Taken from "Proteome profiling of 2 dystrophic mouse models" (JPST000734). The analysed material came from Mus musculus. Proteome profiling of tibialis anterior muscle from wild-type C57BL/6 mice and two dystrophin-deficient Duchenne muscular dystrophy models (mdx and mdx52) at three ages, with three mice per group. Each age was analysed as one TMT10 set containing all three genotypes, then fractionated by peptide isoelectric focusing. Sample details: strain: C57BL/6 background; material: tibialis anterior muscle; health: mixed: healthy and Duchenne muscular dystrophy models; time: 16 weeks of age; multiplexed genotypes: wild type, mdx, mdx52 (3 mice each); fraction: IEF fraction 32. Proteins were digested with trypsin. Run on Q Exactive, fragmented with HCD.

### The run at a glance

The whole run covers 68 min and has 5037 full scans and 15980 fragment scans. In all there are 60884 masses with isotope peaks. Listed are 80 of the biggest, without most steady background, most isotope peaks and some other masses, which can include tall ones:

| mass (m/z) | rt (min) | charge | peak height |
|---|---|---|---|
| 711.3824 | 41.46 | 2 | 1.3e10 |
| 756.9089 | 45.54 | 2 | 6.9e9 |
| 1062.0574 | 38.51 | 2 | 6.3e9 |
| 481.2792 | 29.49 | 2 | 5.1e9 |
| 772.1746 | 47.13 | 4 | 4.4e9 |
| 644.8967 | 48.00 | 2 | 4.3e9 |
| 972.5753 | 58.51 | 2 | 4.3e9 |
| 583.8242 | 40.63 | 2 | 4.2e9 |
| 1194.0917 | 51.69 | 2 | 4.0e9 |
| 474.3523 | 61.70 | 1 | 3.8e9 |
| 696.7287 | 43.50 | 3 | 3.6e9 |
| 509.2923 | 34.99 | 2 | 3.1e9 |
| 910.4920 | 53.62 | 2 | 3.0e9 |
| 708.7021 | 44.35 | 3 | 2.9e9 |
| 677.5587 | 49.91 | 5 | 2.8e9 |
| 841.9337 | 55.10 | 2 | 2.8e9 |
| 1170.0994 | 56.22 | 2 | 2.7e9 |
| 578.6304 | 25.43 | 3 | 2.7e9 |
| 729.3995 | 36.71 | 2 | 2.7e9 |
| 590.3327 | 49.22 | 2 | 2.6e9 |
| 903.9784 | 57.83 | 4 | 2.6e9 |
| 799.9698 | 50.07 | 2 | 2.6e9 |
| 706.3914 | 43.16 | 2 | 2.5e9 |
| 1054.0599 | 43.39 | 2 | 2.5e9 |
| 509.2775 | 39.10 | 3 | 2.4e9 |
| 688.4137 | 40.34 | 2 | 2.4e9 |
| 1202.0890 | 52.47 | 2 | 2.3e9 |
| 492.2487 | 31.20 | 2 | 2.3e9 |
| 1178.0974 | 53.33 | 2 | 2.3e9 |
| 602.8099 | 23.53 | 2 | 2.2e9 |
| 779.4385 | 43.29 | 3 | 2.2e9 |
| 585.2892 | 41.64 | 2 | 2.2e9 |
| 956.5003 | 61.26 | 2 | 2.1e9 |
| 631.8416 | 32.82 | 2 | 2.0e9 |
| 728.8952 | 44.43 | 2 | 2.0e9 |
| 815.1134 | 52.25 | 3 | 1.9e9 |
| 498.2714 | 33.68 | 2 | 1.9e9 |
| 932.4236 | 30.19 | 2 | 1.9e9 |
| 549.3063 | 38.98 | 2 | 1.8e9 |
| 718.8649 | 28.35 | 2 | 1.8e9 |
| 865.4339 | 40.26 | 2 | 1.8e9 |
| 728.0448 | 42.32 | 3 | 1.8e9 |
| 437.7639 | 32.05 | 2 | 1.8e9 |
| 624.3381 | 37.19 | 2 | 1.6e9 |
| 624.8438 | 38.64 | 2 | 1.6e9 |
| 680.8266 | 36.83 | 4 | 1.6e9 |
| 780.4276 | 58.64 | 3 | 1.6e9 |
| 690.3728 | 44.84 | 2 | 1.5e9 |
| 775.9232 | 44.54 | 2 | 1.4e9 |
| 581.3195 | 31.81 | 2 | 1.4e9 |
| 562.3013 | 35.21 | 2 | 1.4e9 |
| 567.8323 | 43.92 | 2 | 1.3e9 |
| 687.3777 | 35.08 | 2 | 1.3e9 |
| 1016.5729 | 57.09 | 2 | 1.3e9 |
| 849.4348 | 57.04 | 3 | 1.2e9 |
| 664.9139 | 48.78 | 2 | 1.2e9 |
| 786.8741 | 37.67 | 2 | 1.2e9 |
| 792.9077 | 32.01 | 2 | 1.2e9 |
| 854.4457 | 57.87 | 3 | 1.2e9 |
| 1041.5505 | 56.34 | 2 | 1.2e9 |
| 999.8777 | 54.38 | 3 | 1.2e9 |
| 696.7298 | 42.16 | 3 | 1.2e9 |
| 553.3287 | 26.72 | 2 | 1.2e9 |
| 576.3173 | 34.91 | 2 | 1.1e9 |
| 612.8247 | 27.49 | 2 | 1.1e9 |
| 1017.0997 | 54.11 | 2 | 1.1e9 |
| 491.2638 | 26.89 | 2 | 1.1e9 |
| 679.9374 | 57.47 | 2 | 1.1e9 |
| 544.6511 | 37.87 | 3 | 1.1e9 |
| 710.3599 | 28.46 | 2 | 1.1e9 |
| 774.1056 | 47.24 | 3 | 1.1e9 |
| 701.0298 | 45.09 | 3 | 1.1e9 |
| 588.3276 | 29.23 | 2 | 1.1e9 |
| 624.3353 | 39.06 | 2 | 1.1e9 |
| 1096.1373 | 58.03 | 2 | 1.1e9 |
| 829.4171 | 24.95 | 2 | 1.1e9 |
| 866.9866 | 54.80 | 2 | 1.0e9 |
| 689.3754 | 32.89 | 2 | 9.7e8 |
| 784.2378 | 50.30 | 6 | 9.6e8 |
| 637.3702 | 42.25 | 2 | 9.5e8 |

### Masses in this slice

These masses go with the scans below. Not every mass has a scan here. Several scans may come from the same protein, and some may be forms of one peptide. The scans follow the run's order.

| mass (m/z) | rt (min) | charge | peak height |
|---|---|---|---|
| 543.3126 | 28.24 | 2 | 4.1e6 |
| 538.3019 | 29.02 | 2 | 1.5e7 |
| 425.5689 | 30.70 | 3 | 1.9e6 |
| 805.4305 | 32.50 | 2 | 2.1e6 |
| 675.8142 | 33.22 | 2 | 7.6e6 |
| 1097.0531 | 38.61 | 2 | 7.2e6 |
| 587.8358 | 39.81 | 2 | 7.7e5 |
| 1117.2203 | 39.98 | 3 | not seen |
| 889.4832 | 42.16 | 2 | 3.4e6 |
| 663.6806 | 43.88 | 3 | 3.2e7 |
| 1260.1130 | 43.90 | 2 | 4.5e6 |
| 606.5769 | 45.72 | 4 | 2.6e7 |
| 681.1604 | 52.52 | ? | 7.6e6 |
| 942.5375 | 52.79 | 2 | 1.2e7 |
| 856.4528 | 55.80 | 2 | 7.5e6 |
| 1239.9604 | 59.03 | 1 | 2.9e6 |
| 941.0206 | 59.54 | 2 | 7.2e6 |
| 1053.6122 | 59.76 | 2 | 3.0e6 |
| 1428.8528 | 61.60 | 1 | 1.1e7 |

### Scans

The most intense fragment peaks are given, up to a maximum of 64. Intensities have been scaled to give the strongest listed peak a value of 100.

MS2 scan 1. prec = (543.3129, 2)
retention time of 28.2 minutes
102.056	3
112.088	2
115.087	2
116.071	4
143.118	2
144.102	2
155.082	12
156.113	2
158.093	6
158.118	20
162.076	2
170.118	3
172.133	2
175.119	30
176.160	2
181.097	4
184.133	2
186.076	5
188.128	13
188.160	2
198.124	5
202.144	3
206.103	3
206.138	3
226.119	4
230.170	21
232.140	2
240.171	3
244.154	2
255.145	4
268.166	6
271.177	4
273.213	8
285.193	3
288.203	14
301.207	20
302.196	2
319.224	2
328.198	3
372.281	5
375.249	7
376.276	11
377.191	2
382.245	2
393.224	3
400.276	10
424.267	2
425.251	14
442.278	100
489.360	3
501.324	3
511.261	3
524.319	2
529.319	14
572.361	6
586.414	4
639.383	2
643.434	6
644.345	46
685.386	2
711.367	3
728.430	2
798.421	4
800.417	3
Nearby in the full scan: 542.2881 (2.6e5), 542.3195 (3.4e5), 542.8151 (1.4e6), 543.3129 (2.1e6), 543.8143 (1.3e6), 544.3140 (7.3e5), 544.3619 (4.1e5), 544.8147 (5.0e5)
Best match: [+229.1629]-AVEDPGIR, probability 0.95
From: Stalled ribosome sensor GCN1 (Gcn1, E9PVA8)
Fragment ions:
imm(E)	102.056
imm(R-NH3)	112.088
int. PG	155.082
y1-NH3	158.093
y1	175.119
cleaved tag	230.170
int. PGI	268.166
y2-NH3	271.177
a1	273.213
y2	288.203
b1	301.207
y3-NH3	328.198
a2	372.281
b2	400.276
y4-H2O	424.267
y4-NH3	425.251
y4	442.278
a3	501.324
b3	529.319
b4	644.345
b6	798.421

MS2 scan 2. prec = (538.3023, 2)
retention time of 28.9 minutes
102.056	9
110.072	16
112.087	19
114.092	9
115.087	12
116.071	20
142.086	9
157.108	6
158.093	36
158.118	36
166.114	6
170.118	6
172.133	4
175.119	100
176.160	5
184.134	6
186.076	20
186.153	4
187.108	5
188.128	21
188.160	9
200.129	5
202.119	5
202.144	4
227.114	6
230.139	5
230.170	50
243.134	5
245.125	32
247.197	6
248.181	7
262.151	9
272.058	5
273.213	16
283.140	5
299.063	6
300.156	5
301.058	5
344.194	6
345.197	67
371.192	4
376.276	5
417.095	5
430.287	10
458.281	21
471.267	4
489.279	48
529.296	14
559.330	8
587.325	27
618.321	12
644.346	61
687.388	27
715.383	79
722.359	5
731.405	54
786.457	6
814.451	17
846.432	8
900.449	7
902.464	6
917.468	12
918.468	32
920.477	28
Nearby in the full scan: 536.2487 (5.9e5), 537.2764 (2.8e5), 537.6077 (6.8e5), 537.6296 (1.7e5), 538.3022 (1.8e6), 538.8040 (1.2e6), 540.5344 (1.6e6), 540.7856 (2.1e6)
Best match: [+229.1629]-DLEGAVSR, probability 0.99
From: Pinin (Pnn, O35691)
Fragment ions:
imm(E)	102.056
imm(R-NH3)	112.087
y1-H2O	157.108
y1-NH3	158.093
y1	175.119
int. VS	187.108
cleaved tag	230.170
int. LE	243.134
y2-NH3	245.125
y2	262.151
int. LEG	300.156
y3-NH3	344.194
b1	345.197
int. LEGA	371.192
a2	430.287
b2	458.281
y5-H2O	471.267
y5	489.279
precursor-H2O(2+)	529.296
a3	559.330
b3	587.325
y6	618.321
b4	644.346
a5	687.388
b5	715.383
y7	731.405
a6	786.457
b6	814.451

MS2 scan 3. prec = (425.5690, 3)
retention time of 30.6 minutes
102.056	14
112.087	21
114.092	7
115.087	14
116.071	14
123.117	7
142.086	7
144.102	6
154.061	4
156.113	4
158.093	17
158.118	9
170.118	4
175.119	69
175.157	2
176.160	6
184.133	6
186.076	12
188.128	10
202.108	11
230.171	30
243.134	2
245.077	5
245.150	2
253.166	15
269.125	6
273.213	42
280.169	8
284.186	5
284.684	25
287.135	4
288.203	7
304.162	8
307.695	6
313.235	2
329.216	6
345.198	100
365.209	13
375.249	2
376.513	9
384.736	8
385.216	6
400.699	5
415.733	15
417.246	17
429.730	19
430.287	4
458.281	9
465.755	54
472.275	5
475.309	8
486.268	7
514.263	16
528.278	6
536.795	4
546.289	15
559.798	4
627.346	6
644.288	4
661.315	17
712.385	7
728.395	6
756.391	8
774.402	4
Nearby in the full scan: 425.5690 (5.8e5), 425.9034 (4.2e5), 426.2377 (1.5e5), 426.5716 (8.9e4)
Best match: [+229.1629]-DLRDELER, probability 0.99
From: GTPase IMAP family member 4 (Gimap4, Q99JY3)
Fragment ions:
imm(E)	102.056
imm(R-NH3)	112.087
y1-NH3	158.093
y1	175.119
cleaved tag	230.171
int. EL	243.134
int. DE	245.077
y2-NH3	287.135
y2	304.162
b3(2+)	307.695
b1	345.198
b4(2+)	365.209
y6-NH3(2+)	400.699
y3	417.246
b5(2+)	429.730
a2	430.287
b2	458.281
y7(2+)	465.755
b6(2+)	486.268
int. LRDE	514.263
y4-H2O	528.278
y4	546.289
y5-NH3	644.288
y5	661.315
b4-NH3	712.385

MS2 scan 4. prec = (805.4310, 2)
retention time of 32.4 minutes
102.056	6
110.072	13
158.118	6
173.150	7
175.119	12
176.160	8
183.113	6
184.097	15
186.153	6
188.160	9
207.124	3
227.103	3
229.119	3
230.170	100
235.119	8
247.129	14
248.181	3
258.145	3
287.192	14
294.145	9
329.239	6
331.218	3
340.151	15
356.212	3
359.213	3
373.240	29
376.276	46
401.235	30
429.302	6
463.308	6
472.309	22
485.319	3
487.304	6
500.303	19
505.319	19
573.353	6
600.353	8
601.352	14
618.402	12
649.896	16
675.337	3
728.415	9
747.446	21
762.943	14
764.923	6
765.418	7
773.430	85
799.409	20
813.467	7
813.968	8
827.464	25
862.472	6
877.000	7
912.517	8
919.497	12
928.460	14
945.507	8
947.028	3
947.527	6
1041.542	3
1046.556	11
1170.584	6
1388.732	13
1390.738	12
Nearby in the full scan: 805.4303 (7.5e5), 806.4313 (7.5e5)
Best match: [+229.1629]-GNVTM[+15.9949]DEIEK[+229.1629], probability 0.99
From: Phosphatidylcholine translocator ABCB4 (Abcb4, P21440)
Fragment ions:
imm(E)	102.056
cleaved tag	230.170
b1	287.192
a2	373.240
y1	376.276
b2	401.235
a3	472.309
y2-H2O	487.304
b3	500.303
y2	505.319
a4	573.353
b4	601.352
y3	618.402
y4	747.446
precursor-CH4SO(2+)	773.430
y5	862.472
b7-CH4SO	928.460
y6-CH4SO	945.507
b8-CH4SO	1041.542
y7-CH4SO	1046.556
b9-CH4SO	1170.584

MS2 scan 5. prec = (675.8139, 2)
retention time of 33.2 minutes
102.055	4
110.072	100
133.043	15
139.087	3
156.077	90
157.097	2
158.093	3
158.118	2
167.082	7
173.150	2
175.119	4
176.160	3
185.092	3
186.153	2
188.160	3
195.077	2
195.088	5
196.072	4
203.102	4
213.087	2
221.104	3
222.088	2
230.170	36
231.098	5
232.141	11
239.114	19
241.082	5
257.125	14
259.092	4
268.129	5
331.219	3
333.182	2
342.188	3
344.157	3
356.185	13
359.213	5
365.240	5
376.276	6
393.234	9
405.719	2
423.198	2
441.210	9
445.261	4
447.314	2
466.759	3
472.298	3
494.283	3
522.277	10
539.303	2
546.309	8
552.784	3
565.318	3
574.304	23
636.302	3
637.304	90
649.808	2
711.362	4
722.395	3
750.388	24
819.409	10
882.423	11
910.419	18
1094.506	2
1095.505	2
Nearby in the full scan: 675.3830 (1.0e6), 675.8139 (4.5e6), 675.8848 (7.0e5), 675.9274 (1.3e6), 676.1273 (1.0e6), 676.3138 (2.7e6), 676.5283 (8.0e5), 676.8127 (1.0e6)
Best match: [+229.1629]-YEDIC[+57.0215]PSTH, probability 0.99
From: Eukaryotic translation initiation factor 5A-1 (Eif5a, P63242) (or a close relative)
Fragment ions:
imm(E)	102.055
imm(H)	110.072
imm(C(cam))	133.043
y1	156.077
int. PS-CO	157.097
int. PS-H2O	167.082
int. PS	185.092
cleaved tag	230.170
y2-H2O	239.114
y2	257.125
y3	344.157
a1	365.240
b1	393.234
y4-H2O	423.198
y4	441.210
a2	494.283
b2	522.277
b3	637.304
a4	722.395
b4	750.388
a5	882.423
b5	910.419
b7	1094.506
b7 isotope	1095.505

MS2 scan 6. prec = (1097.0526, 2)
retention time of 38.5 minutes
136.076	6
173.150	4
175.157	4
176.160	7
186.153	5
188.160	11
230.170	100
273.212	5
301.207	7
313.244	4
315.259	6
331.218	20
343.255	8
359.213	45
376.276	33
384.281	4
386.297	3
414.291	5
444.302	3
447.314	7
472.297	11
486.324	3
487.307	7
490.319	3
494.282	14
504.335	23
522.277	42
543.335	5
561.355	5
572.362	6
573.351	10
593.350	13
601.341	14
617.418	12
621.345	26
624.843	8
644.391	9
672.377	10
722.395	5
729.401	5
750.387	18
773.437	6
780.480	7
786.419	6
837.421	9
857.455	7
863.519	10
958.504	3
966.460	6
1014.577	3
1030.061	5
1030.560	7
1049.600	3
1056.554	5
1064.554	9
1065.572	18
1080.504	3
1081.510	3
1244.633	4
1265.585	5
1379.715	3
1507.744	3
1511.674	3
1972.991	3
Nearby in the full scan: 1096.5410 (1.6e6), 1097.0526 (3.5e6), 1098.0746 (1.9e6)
Best match: [+229.1629]-EYVESENGQM[+15.9949]YIQK[+229.1629] via the M+1 peak, probability 0.99
From: Protein kinase C theta type (Prkcq, Q02111)
Fragment ions:
imm(Y)	136.076
cleaved tag	230.170
a1	331.218
b1	359.213
y1	376.276
y2-H2O	486.324
y2-NH3	487.307
a2	494.282
y2	504.335
b2	522.277
a3	593.350
y3	617.418
b3	621.345
a4	722.395
b4	750.387
y4	780.480
b5	837.421
y5-CH4SO	863.519
b6	966.460
precursor-CH4SO(2+)	1064.554
b7	1080.504
b7 isotope	1081.510
b9	1265.585

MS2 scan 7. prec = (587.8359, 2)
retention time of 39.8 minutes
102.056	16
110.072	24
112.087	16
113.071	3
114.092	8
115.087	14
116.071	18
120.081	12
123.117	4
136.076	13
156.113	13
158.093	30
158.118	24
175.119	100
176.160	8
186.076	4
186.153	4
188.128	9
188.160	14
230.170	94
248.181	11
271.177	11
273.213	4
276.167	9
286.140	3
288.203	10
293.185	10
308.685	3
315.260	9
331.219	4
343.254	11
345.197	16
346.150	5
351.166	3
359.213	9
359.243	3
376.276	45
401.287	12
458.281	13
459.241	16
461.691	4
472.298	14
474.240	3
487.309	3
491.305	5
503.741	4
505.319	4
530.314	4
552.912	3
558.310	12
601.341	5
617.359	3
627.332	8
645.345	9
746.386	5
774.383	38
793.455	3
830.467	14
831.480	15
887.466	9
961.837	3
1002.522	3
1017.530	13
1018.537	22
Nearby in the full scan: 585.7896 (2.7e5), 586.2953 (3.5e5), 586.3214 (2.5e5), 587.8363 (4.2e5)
Best match: [+229.1629]-DNVSEILR, probability 0.99
From: Bromodomain adjacent to zinc finger domain protein 2A (Baz2a, Q91YE5)
Fragment ions:
imm(E)	102.056
imm(R-NH3)	112.087
y1-NH3	158.093
y1	175.119
cleaved tag	230.170
y2-NH3	271.177
y2	288.203
b1	345.197
y3	401.287
b2	459.241
a3	530.314
b3	558.310
y5	617.359
b4-H2O	627.332
b4	645.345
a5	746.386
b5	774.383
y7	830.467
b6	887.466

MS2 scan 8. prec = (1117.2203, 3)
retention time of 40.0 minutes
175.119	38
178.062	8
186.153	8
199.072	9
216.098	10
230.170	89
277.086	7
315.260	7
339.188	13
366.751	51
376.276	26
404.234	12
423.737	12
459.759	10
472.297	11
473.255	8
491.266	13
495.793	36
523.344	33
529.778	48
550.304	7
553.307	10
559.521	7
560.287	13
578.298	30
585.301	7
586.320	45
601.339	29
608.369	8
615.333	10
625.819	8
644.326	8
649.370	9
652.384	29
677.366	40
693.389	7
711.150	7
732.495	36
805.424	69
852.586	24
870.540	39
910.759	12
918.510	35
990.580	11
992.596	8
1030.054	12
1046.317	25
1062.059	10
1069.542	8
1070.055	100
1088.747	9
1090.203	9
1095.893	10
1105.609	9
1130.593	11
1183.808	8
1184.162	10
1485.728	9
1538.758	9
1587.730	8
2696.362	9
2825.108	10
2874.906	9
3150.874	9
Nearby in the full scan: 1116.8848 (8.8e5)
Best match: unidentified

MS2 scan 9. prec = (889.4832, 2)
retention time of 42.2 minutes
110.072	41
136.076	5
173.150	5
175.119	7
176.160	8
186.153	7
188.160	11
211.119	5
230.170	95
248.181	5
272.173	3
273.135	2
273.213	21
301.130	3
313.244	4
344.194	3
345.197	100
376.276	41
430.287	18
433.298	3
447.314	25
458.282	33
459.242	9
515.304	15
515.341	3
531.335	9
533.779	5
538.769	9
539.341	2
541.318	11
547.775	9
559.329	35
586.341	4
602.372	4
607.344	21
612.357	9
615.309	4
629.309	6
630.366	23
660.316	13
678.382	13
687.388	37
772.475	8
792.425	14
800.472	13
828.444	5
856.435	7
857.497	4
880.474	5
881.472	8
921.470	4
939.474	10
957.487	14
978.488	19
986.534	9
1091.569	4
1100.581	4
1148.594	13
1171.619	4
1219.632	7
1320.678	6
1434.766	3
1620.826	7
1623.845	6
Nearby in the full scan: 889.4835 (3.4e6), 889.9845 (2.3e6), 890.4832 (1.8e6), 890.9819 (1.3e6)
Best match: [+229.1629]-DLTAGLGENAC[+57.0215]AK[+229.1629], probability 0.99
From: E3 ubiquitin-protein ligase UBR3 (Ubr3, Q5U430)
Fragment ions:
cleaved tag	230.170
b1	345.197
y1	376.276
a2	430.287
y2	447.314
b2	458.282
a3	531.335
b3-H2O	541.318
b3	559.329
a4	602.372
y3	607.344
b4-H2O	612.357
b4	630.366
y4	678.382
b5	687.388
a6	772.475
y5	792.425
b6	800.472
b7	857.497
precursor-H2O(2+)	880.474
y6	921.470
y7	978.488
b8	986.534
y8	1091.569
b9	1100.581
y9	1148.594
b10	1171.619
y10	1219.632
y11	1320.678

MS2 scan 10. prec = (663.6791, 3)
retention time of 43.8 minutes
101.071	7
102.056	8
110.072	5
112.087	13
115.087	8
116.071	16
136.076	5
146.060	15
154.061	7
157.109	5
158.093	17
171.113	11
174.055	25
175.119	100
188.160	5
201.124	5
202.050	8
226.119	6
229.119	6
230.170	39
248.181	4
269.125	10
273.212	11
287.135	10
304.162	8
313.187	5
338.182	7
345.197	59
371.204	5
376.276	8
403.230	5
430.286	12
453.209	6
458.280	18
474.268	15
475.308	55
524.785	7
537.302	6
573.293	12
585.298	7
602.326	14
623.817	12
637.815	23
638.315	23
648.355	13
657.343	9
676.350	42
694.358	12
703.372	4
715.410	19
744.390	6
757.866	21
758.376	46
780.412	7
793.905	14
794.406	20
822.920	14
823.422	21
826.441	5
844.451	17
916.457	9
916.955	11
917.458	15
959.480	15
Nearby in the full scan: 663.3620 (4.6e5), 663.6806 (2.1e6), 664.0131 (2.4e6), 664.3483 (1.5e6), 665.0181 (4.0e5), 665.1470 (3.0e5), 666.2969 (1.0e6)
Best match: [+229.1629]-DIW[+31.9898]PTRDEIQAVER, probability 0.90
From: Cytoplasmic aconitate hydratase (Aco1, P28271)
Fragment ions:
imm(Q)	101.071
imm(E)	102.056
imm(R-NH3)	112.087
y1-H2O	157.109
y1-NH3	158.093
int. AV	171.113
y1	175.119
int. VE-CO	201.124
int. VE	229.119
cleaved tag	230.170
y2-NH3	287.135
y2	304.162
int. IQA	313.187
b1	345.197
y3	403.230
a2	430.286
b2	458.280
y4	474.268
b7(2+)	573.293
y5-NH3	585.298
y5	602.326
b8(2+)	637.815
b8(2+) isotope	638.315
a3	648.355
y11(2+)	657.343
b3	676.350
b9(2+)	694.358
y6	715.410
y12-NH3(2+)	757.866
b11(2+)	793.905
b11(2+) isotope	794.406
y13(2+)	822.920
y13(2+) isotope	823.422
y7-H2O	826.441
y7	844.451
y8	959.480

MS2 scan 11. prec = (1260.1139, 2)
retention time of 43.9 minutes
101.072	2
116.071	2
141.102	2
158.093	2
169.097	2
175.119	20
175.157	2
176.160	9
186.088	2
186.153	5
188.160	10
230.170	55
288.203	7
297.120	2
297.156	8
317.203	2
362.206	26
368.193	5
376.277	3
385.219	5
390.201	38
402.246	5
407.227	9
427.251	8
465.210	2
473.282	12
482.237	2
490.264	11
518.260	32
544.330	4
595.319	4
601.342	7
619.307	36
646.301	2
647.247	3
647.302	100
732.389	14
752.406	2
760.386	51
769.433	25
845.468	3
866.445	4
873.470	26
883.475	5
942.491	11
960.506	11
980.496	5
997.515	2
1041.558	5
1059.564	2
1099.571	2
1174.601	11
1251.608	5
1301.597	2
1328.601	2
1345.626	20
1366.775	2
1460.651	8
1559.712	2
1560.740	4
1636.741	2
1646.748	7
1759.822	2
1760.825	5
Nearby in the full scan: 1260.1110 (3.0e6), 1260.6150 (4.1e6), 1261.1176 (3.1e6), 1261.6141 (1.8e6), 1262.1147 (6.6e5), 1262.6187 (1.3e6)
Best match: [+229.1629]-C[+57.0215]QEILSVDC[+57.0215]STNNPAQANLR, probability 0.99
From: Clusterin (Clu, Q06890)
Fragment ions:
imm(Q)	101.072
int. PA-CO	141.102
y1-NH3	158.093
int. PA	169.097
y1	175.119
int. AN	186.088
cleaved tag	230.170
y2	288.203
int. PAQ	297.156
a1	362.206
int. PAQA	368.193
y3-NH3	385.219
b1	390.201
y3	402.246
y4	473.282
int. PAQAN	482.237
a2	490.264
b2	518.260
int. PAQANL	595.319
y5	601.342
a3	619.307
b3	647.302
a4	732.389
y7-NH3	752.406
b4	760.386
y7	769.433
y8-NH3	866.445
b5	873.470
y8	883.475
b6-H2O	942.491
b6	960.506
y9-NH3	980.496
y9	997.515
b7-H2O	1041.558
b7	1059.564
b8	1174.601
precursor-NH3(2+)	1251.608
y12-NH3	1328.601
y12	1345.626
y13	1460.651
y14	1559.712
b12	1636.741
y15	1646.748

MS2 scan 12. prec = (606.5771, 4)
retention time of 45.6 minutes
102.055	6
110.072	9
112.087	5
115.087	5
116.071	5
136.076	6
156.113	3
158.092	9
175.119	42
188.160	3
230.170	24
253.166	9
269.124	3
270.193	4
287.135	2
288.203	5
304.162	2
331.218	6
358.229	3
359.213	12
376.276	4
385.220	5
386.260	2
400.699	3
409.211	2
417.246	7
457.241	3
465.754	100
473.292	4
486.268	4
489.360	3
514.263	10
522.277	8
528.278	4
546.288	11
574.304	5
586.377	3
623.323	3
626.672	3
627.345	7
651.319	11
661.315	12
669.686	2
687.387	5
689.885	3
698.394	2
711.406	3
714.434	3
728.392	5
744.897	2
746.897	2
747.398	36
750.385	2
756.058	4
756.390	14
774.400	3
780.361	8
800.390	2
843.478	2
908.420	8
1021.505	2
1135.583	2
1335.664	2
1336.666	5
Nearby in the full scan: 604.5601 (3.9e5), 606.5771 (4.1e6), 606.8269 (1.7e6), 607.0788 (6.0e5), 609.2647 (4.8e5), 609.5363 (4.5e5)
Compared with scan 3, the neutral mass is about 1148.59 Da heavier. Shared peaks include scan 3's y1, y2, y3, y4, y5 and y7(2+).
Best match: [+229.1629]-EYEEQIK[+229.1629]DLRDELER, probability 0.99
From: GTPase IMAP family member 4 (Gimap4, Q99JY3)
Fragment ions:
imm(E)	102.055
imm(R-NH3)	112.087
imm(Y)	136.076
y1-NH3	158.092
y1	175.119
cleaved tag	230.170
int. LR	270.193
y2-NH3	287.135
y2	304.162
a1	331.218
b1	359.213
int. DLR	385.220
y6-NH3(2+)	400.699
y6(2+)	409.211
y3	417.246
y7-NH3(2+)	457.241
y7(2+)	465.754
int. K[+229.1629]D	473.292
y8-H2O(2+)	514.263
b2	522.277
y4-H2O	528.278
y4	546.288
int. IK[+229.1629]D	586.377
a3	623.323
b11(3+)	626.672
b3	651.319
y5	661.315
b12(3+)	669.686
b7(2+)	689.885
int. QIK[+229.1629]D	714.434
b8(2+)	747.398
b4	780.361
y6-NH3	800.390
b5	908.420
b6	1021.505

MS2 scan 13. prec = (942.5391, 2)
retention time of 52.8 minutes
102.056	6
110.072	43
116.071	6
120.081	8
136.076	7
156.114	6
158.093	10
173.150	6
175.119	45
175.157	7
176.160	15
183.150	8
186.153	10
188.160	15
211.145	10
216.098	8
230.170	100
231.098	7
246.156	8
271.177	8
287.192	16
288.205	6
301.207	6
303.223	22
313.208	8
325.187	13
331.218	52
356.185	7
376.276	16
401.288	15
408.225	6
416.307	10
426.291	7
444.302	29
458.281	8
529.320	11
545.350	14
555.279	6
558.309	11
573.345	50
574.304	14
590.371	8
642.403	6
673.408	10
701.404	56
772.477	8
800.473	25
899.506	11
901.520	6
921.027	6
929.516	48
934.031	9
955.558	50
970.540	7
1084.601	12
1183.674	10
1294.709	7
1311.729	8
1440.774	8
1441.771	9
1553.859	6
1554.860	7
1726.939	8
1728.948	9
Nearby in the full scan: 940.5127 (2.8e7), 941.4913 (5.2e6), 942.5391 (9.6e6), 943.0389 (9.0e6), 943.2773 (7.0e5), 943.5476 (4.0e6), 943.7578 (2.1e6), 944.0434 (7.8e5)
Best match: [+229.1629]-TLEQVEPLNTEILR, probability 0.99
From: ABC-type organic anion transporter ABCA8B (Abca8b, Q8K440)
Fragment ions:
imm(E)	102.056
y1-NH3	158.093
y1	175.119
int. PL-CO	183.150
int. PL	211.145
int. NT	216.098
cleaved tag	230.170
int. TE	231.098
y2-NH3	271.177
y2	288.205
a1	303.223
int. PLN	325.187
b1	331.218
y3	401.288
a2	416.307
b2-H2O	426.291
b2	444.302
a3	545.350
int. PLNTE	555.279
b3	573.345
a4	673.408
b4	701.404
a5	772.477
b5	800.473
a6	901.520
b6	929.516
precursor-NH3(2+)	934.031
y8	955.558
y9	1084.601
y10	1183.674
y11-NH3	1294.709
y11	1311.729
y12	1440.774
y12 isotope	1441.771
y13	1553.859
y13 isotope	1554.860

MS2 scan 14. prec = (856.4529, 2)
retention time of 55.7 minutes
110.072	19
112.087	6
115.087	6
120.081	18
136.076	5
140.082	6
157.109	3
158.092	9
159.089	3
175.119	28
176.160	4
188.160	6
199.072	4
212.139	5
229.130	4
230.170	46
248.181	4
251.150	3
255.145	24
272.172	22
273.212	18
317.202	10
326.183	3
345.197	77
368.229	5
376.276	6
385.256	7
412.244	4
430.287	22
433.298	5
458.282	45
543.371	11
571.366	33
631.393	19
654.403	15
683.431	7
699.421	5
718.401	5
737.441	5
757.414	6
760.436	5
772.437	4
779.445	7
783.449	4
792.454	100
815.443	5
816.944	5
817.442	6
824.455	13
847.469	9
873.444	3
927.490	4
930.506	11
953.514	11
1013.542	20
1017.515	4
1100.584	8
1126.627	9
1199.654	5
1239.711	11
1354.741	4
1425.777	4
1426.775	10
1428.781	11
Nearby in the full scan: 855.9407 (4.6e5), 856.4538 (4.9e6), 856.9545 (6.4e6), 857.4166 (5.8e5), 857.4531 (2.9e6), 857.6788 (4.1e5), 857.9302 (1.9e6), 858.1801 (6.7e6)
Best match: [+229.1629]-DLLM[+15.9949]M[+15.9949]SEFVLPR, probability 0.99
From: E3 ubiquitin-protein ligase UBR3 (Ubr3, Q5U430)
Fragment ions:
imm(R-NH3)	112.087
imm(F)	120.081
y1-H2O	157.109
y1-NH3	158.092
y1	175.119
cleaved tag	230.170
y2-NH3	255.145
y2	272.172
a1	317.202
b1	345.197
y3-NH3	368.229
y3	385.256
a2	430.287
b2	458.282
a3	543.371
b3	571.366
y5	631.393
b4-CH4SO	654.403
b4	718.401
y6	760.436
precursor-CH4SO(2+)	824.455
y7	847.469
y8-CH4SO	930.506
b7-CH4SO	1017.515

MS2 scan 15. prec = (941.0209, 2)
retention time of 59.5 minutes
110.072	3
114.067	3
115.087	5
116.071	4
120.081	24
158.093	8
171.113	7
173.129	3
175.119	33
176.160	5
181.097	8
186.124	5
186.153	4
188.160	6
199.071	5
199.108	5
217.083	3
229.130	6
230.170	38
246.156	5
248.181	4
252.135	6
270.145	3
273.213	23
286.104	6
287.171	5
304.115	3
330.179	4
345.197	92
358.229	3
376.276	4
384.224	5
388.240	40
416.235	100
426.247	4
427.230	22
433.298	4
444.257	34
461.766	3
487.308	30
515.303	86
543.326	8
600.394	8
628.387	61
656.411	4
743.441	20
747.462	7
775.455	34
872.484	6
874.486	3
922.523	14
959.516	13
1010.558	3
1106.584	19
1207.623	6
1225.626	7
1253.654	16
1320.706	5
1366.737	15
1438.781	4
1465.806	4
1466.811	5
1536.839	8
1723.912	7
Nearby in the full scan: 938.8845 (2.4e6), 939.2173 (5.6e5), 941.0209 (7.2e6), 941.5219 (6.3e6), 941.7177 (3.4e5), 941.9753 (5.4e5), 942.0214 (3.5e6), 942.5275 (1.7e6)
Best match: [+229.1629]-DAVLFFSESLVPTAR, probability 0.99
From: Stalled ribosome sensor GCN1 (Gcn1, E9PVA8)
Fragment ions:
imm(F)	120.081
y1-NH3	158.093
int. AV	171.113
y1	175.119
int. PT-H2O	181.097
int. SE-H2O	199.071
int. PT	199.108
int. SE	217.083
y2-NH3	229.130
cleaved tag	230.170
y2	246.156
int. PTA-H2O	252.135
int. PTA	270.145
int. SES-H2O	286.104
int. SES	304.115
y3-NH3	330.179
b1	345.197
a2	388.240
b2	416.235
y4-H2O	426.247
y4-NH3	427.230
y4	444.257
a3	487.308
b3	515.303
y5	543.326
a4	600.394
b4	628.387
y6	656.411
y7	743.441
a5	747.462
b5	775.455
y8	872.484
b6	922.523
y9	959.516
y10	1106.584
b9-H2O	1207.623
b9	1225.626
y11	1253.654
b10-H2O	1320.706
y12	1366.737
y13	1465.806
y13 isotope	1466.811
y14	1536.839

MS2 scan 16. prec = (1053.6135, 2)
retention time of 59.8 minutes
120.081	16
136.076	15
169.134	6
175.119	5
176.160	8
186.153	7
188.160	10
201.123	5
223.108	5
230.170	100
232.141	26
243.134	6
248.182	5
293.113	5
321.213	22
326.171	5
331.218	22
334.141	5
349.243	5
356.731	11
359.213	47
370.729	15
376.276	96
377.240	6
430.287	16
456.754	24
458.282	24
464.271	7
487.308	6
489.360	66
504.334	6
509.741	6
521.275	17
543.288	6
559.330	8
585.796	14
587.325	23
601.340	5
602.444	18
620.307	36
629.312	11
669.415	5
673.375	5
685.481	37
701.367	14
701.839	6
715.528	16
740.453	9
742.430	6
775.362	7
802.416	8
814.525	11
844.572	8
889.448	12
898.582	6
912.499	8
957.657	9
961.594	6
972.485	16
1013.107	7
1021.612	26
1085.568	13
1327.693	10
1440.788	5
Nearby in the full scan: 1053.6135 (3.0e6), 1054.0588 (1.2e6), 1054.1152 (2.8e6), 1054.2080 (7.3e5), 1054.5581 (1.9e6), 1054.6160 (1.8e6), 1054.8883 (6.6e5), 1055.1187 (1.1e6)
Best match: [+229.1629]-EVENTSM[+15.9949]ILELIIK[+229.1629], probability 0.99
From: GTPase IMAP family member 4 (Gimap4, Q99JY3)
Fragment ions:
cleaved tag	230.170
a1	331.218
b1	359.213
y1	376.276
a2	430.287
b2	458.282
y2	489.360
a3	559.330
b3	587.325
y3	602.444
a4	673.375
b4	701.367
y4	715.528
b5	802.416
y5	844.572
b6	889.448
y6	957.657
b7-CH4SO	972.485
precursor-CH4SO(2+)	1021.612
b8-CH4SO	1085.568
b10-CH4SO	1327.693
b11-CH4SO	1440.788

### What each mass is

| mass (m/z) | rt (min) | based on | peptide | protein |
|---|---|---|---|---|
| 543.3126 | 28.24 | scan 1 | [+229.1629]-AVEDPGIR | Gcn1 |
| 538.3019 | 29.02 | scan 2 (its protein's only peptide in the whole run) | [+229.1629]-DLEGAVSR | Pnn (rests on one peptide) |
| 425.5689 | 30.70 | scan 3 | [+229.1629]-DLRDELER | Gimap4 |
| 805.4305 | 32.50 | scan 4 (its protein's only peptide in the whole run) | [+229.1629]-GNVTM[+15.9949]DEIEK[+229.1629] | Abcb4 (rests on one peptide) |
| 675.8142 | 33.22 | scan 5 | [+229.1629]-YEDIC[+57.0215]PSTH | Eif5a (or a close relative) |
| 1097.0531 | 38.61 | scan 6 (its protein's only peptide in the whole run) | [+229.1629]-EYVESENGQM[+15.9949]YIQK[+229.1629] via the M+1 peak | Prkcq (rests on one peptide) |
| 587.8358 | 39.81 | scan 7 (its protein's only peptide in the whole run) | [+229.1629]-DNVSEILR | Baz2a (rests on one peptide) |
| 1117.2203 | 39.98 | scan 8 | unknown | - |
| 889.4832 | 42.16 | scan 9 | [+229.1629]-DLTAGLGENAC[+57.0215]AK[+229.1629] | Ubr3 |
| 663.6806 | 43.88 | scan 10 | [+229.1629]-DIW[+31.9898]PTRDEIQAVER | Aco1 |
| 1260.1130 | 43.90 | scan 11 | [+229.1629]-C[+57.0215]QEILSVDC[+57.0215]STNNPAQANLR | Clu |
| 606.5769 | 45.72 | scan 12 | [+229.1629]-EYEEQIK[+229.1629]DLRDELER | Gimap4 |
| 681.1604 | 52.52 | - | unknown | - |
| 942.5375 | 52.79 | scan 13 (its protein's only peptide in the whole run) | [+229.1629]-TLEQVEPLNTEILR | Abca8b (rests on one peptide) |
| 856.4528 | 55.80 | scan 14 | [+229.1629]-DLLM[+15.9949]M[+15.9949]SEFVLPR | Ubr3 |
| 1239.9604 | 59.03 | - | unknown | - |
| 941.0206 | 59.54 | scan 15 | [+229.1629]-DAVLFFSESLVPTAR | Gcn1 |
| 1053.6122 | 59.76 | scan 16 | [+229.1629]-EVENTSM[+15.9949]ILELIIK[+229.1629] | Gimap4 |
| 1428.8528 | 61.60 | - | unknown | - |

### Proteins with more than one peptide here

- Scans 1 and 15: 2 peptides of Stalled ribosome sensor GCN1 (Gcn1, E9PVA8). These scans cover residues 1997-2011 and 2394-2401 of its 2671 residues.
- Scans 3, 12 and 16: 3 peptides of GTPase IMAP family member 4 (Gimap4, Q99JY3). These scans cover residues 258-272 and 300-313 of its 328 residues.
- Scans 9 and 14: 2 peptides of E3 ubiquitin-protein ligase UBR3 (Ubr3, Q5U430). These scans cover residues 201-212 and 278-290 of its 1889 residues.